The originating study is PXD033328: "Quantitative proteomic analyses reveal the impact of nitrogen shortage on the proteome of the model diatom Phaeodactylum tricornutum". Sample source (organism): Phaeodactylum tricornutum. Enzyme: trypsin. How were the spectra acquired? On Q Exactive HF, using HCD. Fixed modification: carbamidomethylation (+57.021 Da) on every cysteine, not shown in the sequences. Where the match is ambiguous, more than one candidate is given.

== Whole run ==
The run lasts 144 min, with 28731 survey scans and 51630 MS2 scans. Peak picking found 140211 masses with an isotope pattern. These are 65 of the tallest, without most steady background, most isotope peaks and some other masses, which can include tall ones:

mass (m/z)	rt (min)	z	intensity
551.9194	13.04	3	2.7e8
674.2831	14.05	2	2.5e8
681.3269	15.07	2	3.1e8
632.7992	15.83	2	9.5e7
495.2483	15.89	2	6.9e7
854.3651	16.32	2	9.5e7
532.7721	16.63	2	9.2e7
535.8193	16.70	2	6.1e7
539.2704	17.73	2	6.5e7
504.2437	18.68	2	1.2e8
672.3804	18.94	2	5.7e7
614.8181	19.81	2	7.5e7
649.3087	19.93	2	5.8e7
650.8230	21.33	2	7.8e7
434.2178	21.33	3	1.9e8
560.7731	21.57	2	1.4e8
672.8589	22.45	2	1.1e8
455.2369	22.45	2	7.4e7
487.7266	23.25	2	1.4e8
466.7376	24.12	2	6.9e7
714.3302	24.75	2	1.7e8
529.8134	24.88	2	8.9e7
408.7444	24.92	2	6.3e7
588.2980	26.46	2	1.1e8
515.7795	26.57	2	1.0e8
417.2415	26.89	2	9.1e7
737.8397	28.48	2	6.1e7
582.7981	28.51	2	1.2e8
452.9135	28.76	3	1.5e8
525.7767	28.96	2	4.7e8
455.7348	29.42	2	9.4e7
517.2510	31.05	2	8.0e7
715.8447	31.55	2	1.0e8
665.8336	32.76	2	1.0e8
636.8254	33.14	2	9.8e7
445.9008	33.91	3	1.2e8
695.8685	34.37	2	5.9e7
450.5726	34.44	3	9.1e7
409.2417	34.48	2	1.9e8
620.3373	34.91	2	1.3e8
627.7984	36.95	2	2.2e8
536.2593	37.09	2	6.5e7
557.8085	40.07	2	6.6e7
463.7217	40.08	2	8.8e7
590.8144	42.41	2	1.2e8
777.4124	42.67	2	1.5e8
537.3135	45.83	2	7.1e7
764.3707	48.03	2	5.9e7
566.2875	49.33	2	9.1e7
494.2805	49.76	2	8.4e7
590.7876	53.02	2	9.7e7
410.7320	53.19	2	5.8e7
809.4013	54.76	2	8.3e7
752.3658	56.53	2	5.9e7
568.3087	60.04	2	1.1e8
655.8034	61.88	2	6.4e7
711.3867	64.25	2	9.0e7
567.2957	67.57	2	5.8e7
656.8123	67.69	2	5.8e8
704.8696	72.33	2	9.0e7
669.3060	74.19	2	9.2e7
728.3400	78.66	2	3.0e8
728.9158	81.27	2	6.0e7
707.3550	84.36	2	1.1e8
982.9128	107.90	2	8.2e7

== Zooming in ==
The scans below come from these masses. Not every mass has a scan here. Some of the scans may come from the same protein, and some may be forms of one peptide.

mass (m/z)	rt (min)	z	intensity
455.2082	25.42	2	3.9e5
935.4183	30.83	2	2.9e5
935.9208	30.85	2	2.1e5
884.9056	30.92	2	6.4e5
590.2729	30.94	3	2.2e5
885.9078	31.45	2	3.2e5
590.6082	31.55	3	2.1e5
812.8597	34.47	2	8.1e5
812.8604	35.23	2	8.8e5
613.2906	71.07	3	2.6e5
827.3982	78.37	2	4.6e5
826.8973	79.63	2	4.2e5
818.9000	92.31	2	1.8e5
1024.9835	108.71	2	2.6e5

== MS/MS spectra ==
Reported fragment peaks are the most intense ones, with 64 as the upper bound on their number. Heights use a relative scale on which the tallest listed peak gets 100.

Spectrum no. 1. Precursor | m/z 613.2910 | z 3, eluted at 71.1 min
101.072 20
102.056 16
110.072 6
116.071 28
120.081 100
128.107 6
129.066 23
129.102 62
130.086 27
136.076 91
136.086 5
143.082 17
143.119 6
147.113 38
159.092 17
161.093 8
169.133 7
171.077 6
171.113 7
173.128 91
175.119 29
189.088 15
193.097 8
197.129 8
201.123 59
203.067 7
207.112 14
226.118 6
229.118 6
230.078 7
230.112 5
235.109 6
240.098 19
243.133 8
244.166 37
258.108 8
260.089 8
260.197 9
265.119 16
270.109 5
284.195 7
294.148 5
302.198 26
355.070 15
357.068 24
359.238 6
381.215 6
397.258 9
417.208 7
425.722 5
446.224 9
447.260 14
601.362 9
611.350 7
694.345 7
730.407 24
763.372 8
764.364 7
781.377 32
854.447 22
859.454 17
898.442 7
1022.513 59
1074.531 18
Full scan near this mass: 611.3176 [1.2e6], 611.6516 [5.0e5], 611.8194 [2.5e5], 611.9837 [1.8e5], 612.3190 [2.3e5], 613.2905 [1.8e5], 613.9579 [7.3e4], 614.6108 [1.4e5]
Possible identities:
#1 EQFSDGVGYGWVDHLK selected as M+1 - 0.90
Annotation: y1 147.113 | y2 260.197 | y3 397.258 | y5 611.350 | y7 854.447 | y9 1074.531 | b2 258.108 | y1-H2O 129.102 | y1-NH3 130.086 | y14-H2O^2+ 781.377 | b2-H2O 240.098 | a1 102.056 | a2 230.112 | internal SDG 260.089 | immonium Q 101.072 | immonium H 110.072 | immonium F 120.081 | immonium Y 136.076 | immonium W 159.092

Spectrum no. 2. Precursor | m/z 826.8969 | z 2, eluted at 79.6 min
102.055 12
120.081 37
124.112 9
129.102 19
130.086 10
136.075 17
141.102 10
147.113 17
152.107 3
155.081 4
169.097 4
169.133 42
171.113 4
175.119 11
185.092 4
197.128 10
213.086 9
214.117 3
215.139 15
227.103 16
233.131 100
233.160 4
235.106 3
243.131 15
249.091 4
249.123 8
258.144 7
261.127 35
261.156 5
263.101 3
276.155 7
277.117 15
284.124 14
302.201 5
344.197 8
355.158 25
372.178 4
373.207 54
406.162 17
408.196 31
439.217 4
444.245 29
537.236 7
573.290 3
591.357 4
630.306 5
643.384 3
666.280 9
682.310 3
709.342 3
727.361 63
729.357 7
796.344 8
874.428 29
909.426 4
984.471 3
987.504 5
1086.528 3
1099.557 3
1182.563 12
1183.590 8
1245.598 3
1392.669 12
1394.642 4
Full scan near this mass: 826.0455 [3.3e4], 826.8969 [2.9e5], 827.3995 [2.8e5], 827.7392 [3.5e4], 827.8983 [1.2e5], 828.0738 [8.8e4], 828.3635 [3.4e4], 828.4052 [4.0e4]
Possible identities:
#1 M(+15.99)IFEEIFPGEAPEK - 0.99
Annotation: y1 147.113 | y2 276.155 | y3 373.207 | y4 444.245 | y5 573.290 | y6 630.306 | y7 727.361 | y8 874.428 | y9 987.504 | y11 1245.598 | y12 1392.669 | b2 261.127 | b3 408.196 | b4 537.236 | b5 666.280 | y1-H2O 129.102 | y1-NH3 130.086 | y2-H2O 258.144 | b2-CH4SO 197.128 | b3-CH4SO 344.197 | a2 233.131 | internal AP-CO 141.102 | internal PG 155.081 | internal AP 169.097 | internal EI-CO 215.139 | internal PE 227.103 | internal EI 243.131 | internal FE-CO 249.123 | internal FE 277.117 | internal PGE 284.124 | internal PGEA 355.158 | internal EEI 372.178 | internal FEE 406.162 | immonium E 102.055 | immonium F 120.081

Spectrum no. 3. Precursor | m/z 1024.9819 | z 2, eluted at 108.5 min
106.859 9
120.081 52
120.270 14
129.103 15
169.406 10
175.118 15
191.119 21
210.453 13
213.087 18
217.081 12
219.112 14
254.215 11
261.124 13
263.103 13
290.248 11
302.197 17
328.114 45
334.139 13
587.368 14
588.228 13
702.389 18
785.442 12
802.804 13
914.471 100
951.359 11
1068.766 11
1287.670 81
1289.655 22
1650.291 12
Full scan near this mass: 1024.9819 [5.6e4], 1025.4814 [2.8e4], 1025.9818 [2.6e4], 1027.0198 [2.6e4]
Possible identities:
#1 AFDTPDDPYLPDDILWR - 0.90
Annotation: y1 175.118 | y4 587.368 | y5 702.389 | y7 914.471 | y10 1287.670 | b2 219.112 | b3 334.139 | a2 191.119 | internal PD 213.087 | internal DT 217.081 | internal PY 261.124 | internal FD 263.103 | internal PDD 328.114 | internal PDDPY 588.228 | immonium F 120.081

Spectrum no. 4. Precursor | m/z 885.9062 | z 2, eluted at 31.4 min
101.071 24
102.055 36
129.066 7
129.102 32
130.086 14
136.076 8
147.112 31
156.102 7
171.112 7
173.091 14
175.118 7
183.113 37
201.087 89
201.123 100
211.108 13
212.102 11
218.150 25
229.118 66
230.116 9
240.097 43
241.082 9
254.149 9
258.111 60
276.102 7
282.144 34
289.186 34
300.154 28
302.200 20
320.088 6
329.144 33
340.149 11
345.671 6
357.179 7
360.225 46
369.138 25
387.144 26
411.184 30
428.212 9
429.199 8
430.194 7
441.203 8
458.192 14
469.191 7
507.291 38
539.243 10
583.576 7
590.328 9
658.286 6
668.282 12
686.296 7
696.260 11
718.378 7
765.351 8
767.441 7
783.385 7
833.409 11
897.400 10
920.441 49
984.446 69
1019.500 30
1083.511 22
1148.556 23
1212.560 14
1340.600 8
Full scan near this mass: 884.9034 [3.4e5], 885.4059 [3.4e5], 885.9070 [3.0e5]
Possible identities:
#1 EVAEQEVSDQM(+15.99)FAAAK selected as M+2 - 0.99
Annotation: y1 147.112 | y2 218.150 | y3 289.186 | y4 360.225 | y5 507.291 | y8 897.400 | y9 984.446 | y10 1083.511 | y11 1212.560 | y12 1340.600 | b2 229.118 | b3 300.154 | b4 429.199 | b6 686.296 | y1-H2O 129.102 | y1-NH3 130.086 | y6-CH4SO 590.328 | y7-NH3 765.351 | y8-CH4SO 833.409 | y9-CH4SO 920.441 | y11-CH4SO 1148.556 | b2-H2O 211.108 | b3-H2O 282.144 | b4-H2O 411.184 | b5-H2O 539.243 | b6-H2O 668.282 | a1 102.055 | a2 201.123 | internal VA 171.112 | internal AE-CO 173.091 | internal AE 201.087 | internal QM(+15.99) 276.102 | internal AEQ 329.144 | internal VAEQ 428.212 | internal VSDQ 430.194 | immonium Q 101.071

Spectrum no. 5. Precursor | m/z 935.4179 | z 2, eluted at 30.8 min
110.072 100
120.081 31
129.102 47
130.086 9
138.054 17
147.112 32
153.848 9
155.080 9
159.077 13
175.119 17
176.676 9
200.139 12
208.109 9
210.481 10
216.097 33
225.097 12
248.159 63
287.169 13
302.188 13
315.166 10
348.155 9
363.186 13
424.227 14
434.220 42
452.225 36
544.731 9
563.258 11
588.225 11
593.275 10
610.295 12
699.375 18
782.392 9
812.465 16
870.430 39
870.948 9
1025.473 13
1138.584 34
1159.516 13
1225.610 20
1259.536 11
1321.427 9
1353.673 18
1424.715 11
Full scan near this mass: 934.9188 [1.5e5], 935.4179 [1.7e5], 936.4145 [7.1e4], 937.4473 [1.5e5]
Possible identities:
#1 SAGVHSAAYDEAFEADTK selected as M+1 - 0.99
Annotation: y1 147.112 | y2 248.159 | y3 363.186 | y4 434.220 | y5 563.258 | y11 1259.536 | b2 159.077 | b3 216.097 | b4 315.166 | b5 452.225 | b7 610.295 | b11^2+ 544.731 | b12 1159.516 | y1-H2O 129.102 | y1-NH3 130.086 | a4 287.169 | a5 424.227 | internal HS 225.097 | internal EAF 348.155 | immonium H 110.072 | immonium F 120.081

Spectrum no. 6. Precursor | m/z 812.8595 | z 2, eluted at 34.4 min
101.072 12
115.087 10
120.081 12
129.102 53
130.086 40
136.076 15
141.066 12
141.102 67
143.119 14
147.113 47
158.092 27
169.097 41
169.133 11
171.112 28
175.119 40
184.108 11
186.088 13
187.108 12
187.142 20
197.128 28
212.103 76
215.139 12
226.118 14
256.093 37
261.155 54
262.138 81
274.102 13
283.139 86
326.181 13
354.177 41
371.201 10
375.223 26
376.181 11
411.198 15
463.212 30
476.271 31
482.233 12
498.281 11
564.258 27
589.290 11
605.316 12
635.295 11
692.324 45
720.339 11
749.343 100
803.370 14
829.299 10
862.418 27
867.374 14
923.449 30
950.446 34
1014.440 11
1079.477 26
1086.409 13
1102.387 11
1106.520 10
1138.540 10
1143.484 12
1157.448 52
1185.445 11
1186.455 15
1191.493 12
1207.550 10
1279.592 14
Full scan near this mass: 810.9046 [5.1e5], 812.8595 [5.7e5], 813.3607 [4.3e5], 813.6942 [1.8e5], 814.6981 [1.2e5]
Possible identities:
#1 APNAQEFM(+15.99)DETIDK - 0.99
Annotation: y1 147.113 | y2 262.138 | y3 375.223 | y4 476.271 | y5 605.316 | y6 720.339 | y7 867.374 | y8 1014.440 | y9 1143.484 | b2 169.097 | b3 283.139 | b4 354.177 | b5 482.233 | y1-H2O 129.102 | y1-NH3 130.086 | y8-CH4SO 950.446 | y10-CH4SO 1207.550 | a2 141.102 | a4 326.181 | internal PNAQ 411.198 | immonium Q 101.072 | immonium F 120.081

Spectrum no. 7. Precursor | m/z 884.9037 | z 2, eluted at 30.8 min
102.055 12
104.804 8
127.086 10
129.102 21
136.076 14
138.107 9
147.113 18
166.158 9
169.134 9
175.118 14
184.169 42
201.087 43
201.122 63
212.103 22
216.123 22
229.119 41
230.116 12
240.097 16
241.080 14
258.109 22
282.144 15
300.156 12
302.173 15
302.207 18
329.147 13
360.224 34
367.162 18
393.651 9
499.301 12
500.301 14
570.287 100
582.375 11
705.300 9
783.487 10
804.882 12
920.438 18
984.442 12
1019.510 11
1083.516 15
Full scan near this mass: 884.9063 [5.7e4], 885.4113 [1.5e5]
Possible identities:
#1 EVAEQEVSDQM(+15.99)FAAAK - 0.90
Annotation: y1 147.113 | y4 360.224 | y9 984.442 | y10 1083.516 | b2 229.119 | b3 300.156 | y1-H2O 129.102 | y10-CH4SO 1019.510 | b3-H2O 282.144 | a1 102.055 | a2 201.122 | internal AEQ 329.147

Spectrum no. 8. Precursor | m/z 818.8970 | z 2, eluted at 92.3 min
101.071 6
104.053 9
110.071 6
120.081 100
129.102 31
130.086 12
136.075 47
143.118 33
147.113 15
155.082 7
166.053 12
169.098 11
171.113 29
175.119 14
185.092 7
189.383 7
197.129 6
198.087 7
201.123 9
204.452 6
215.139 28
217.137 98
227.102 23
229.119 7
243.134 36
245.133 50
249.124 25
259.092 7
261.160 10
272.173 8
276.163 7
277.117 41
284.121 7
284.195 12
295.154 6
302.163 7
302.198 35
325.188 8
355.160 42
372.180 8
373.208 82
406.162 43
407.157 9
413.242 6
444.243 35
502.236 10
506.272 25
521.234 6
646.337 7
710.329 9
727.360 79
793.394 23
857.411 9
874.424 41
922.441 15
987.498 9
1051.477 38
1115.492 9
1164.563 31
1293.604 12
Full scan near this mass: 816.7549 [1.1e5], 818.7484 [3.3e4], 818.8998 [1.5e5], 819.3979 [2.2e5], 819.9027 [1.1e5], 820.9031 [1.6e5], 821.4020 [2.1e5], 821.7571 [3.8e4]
Compared with scan 2, the neutral mass is about 16.00 Da lighter. Shared peaks include scan 2's y1, y3, y4, y7, y8 and y9. Moved by the same mass: that scan's b2 to 245.133, b4 to 521.234.
Possible identities:
#1 MIFEEIFPGEAPEK - 0.99
Annotation: y1 147.113 | y3 373.208 | y4 444.243 | y7 727.360 | y8 874.424 | y9 987.498 | b2 245.133 | b4 521.234 | y1-H2O 129.102 | y1-NH3 130.086 | y7-NH3 710.329 | y8-NH3 857.411 | a2 217.137 | internal PG 155.082 | internal AP 169.098 | internal EI-CO 215.139 | internal PE 227.102 | internal EI 243.134 | internal FE-CO 249.124 | internal EE 259.092 | internal IF 261.160 | internal FE 277.117 | internal PGE 284.121 | internal PGEA 355.160 | internal FEE 406.162 | immonium M 104.053 | immonium F 120.081

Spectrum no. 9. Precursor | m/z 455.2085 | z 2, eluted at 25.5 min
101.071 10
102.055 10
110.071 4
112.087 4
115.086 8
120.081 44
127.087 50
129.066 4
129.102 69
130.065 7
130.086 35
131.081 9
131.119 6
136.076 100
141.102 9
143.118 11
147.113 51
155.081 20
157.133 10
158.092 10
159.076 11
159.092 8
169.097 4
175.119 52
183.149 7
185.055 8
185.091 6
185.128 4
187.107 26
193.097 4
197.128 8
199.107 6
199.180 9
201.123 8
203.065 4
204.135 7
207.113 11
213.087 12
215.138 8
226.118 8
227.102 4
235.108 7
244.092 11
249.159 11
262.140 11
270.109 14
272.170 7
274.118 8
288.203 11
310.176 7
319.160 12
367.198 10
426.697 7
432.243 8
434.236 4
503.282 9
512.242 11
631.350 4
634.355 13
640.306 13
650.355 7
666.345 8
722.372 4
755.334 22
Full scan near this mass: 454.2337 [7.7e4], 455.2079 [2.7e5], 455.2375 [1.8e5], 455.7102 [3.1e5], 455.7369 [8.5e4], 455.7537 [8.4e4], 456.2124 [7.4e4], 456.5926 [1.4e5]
Possible identities:
#1 GPDWSGYK - 0.99
Annotation: y1 147.113 | y2 310.176 | y3 367.198 | y5 640.306 | y6 755.334 | y7^2+ 426.697 | b2 155.081 | b3 270.109 | y1-H2O 129.102 | y1-NH3 130.086 | a2 127.087 | immonium Y 136.076 | immonium W 159.092

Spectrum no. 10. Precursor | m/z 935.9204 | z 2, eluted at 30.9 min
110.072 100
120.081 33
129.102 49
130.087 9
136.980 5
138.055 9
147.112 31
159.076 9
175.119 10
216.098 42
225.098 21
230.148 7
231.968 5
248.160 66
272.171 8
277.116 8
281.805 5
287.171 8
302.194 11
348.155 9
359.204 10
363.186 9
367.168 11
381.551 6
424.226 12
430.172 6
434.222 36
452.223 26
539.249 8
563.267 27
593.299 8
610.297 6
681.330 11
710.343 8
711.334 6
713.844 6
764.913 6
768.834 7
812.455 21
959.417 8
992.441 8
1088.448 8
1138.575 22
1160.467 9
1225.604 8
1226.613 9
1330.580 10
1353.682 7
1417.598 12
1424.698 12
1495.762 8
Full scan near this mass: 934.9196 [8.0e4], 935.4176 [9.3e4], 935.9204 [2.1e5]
Possible identities:
#1 SAGVHSAAYDEAFEADTK selected as M+2 - 0.99
Annotation: y1 147.112 | y2 248.160 | y3 363.186 | y4 434.222 | y5 563.267 | y6 710.343 | y12 1330.580 | y13 1417.598 | b2 159.076 | b3 216.098 | b5 452.223 | b6 539.249 | b7 610.297 | b8 681.330 | b10 959.417 | b11 1088.448 | y1-H2O 129.102 | y1-NH3 130.087 | y2-H2O 230.148 | y14-H2O^2+ 768.834 | a5 424.226 | internal HS 225.098 | internal FE 277.116 | internal EAF 348.155 | immonium H 110.072 | immonium F 120.081

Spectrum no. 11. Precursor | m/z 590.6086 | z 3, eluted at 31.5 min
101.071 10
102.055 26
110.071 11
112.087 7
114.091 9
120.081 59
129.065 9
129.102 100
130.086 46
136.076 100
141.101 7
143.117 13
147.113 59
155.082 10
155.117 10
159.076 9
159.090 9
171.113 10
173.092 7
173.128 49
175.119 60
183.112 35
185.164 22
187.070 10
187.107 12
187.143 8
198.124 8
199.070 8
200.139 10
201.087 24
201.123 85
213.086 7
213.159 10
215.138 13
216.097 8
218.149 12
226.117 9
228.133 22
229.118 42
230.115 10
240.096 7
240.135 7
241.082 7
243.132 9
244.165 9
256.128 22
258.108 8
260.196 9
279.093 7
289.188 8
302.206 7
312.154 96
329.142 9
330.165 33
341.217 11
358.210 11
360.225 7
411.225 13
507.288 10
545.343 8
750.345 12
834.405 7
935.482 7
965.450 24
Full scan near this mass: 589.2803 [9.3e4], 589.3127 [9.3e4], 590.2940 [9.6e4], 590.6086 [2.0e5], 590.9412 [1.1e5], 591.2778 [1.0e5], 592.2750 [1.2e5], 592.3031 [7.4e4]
Possible identities:
#1 EVAEQEVSDQM(+15.99)FAAAK selected as M+1 - 0.85
Annotation: y1 147.113 | y2 218.149 | y3 289.188 | y4 360.225 | y5 507.288 | b2 229.118 | y1-H2O 129.102 | y1-NH3 130.086 | y2-H2O 200.139 | a1 102.055 | a2 201.123 | immonium Q 101.071 | immonium F 120.081

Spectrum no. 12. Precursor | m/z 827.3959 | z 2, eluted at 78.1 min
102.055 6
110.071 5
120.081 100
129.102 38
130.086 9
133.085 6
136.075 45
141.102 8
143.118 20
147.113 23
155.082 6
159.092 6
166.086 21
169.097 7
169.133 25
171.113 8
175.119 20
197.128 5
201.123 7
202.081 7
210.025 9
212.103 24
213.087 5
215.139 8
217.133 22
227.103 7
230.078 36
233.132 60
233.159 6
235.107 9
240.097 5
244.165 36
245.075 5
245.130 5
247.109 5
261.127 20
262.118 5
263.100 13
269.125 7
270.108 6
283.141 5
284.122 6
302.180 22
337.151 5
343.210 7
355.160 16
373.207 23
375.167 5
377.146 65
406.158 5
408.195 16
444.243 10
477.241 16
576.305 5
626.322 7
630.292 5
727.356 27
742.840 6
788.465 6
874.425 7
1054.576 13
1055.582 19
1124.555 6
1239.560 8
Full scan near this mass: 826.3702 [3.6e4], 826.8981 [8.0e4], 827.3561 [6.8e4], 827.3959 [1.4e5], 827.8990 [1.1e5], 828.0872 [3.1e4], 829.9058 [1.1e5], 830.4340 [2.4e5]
Possible identities:
#1 M(+15.99)IFEEIFPGEAPEK selected as M+1 - 0.98
Annotation: y1 147.113 | y3 373.207 | y4 444.243 | y7 727.356 | y8 874.425 | b2 261.127 | b3 408.195 | y1-H2O 129.102 | y1-NH3 130.086 | b2-CH4SO 197.128 | a2 233.132 | internal PGE 284.122 | internal PGEA 355.160 | internal FEE 406.158 | immonium E 102.055 | immonium F 120.081

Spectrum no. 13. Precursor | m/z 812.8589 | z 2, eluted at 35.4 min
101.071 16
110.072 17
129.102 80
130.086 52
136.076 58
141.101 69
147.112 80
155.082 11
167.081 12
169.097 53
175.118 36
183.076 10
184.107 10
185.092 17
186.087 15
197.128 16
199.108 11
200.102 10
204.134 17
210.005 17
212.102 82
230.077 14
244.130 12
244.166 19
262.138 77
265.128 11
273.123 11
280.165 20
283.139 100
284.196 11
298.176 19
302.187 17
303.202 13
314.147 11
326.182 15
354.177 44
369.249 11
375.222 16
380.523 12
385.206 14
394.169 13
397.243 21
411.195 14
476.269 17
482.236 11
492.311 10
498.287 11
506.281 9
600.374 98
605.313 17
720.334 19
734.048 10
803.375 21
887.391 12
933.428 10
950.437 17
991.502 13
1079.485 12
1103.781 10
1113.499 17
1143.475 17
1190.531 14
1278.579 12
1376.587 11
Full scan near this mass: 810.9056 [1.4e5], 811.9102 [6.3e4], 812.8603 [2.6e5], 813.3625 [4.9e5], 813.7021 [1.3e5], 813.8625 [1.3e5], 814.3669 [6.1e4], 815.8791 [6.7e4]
Same precursor as scan 6. The peaks in common include that scan's b5, y1, y2, y3, y4, y5, y6 and y9.
Possible identities:
#1 APNAQEFM(+15.99)DETIDK - 0.99
Annotation: y1 147.112 | y2 262.138 | y3 375.222 | y4 476.269 | y5 605.313 | y6 720.334 | y9 1143.475 | b2 169.097 | b3 283.139 | b4 354.177 | b5 482.236 | y1-H2O 129.102 | y1-NH3 130.086 | y2-H2O 244.130 | y7-CH4SO 803.375 | y9-CH4SO 1079.485 | y11-CH4SO 1278.579 | b3-H2O 265.128 | a2 141.101 | a4 326.182 | internal NAQ 314.147 | internal PNAQ 411.195 | immonium Q 101.071

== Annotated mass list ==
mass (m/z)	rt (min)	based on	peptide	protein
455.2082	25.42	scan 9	GPDWSGYK	asparagine synthase (glutamine-hydrolyzing) (B7FT50)
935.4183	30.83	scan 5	SAGVHSAAYDEAFEADTK selected as M+1	asparagine synthase (glutamine-hydrolyzing) (B7FT50)
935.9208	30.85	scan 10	SAGVHSAAYDEAFEADTK selected as M+2	asparagine synthase (glutamine-hydrolyzing) (B7FT50)
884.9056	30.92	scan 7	EVAEQEVSDQM(+15.99)FAAAK	asparagine synthase (glutamine-hydrolyzing) (B7FT50)
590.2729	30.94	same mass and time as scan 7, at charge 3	EVAEQEVSDQM(+15.99)FAAAK	asparagine synthase (glutamine-hydrolyzing) (B7FT50)
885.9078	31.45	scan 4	EVAEQEVSDQM(+15.99)FAAAK selected as M+2	asparagine synthase (glutamine-hydrolyzing) (B7FT50)
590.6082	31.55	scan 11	EVAEQEVSDQM(+15.99)FAAAK selected as M+1	asparagine synthase (glutamine-hydrolyzing) (B7FT50)
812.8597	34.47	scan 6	APNAQEFM(+15.99)DETIDK	asparagine synthase (glutamine-hydrolyzing) (B7FT50)
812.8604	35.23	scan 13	APNAQEFM(+15.99)DETIDK	asparagine synthase (glutamine-hydrolyzing) (B7FT50)
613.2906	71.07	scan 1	EQFSDGVGYGWVDHLK selected as M+1	asparagine synthase (glutamine-hydrolyzing) (B7FT50)
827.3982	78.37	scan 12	M(+15.99)IFEEIFPGEAPEK selected as M+1	asparagine synthase (glutamine-hydrolyzing) (B7FT50)
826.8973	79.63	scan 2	M(+15.99)IFEEIFPGEAPEK	asparagine synthase (glutamine-hydrolyzing) (B7FT50)
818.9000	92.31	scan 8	MIFEEIFPGEAPEK	asparagine synthase (glutamine-hydrolyzing) (B7FT50)
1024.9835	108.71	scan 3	AFDTPDDPYLPDDILWR	asparagine synthase (glutamine-hydrolyzing) (B7FT50)

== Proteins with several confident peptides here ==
- Scans 1, 2, 3, 4, 5, 6, 7, 8, 9, 10, 11, 12 and 13: 7 peptides of asparagine synthase (glutamine-hydrolyzing) (PHATRDRAFT_18337, B7FT50). These scans cover residues 32-39, 375-388, 455-471, 474-505, 523-536 and 568-585 of its 596 residues.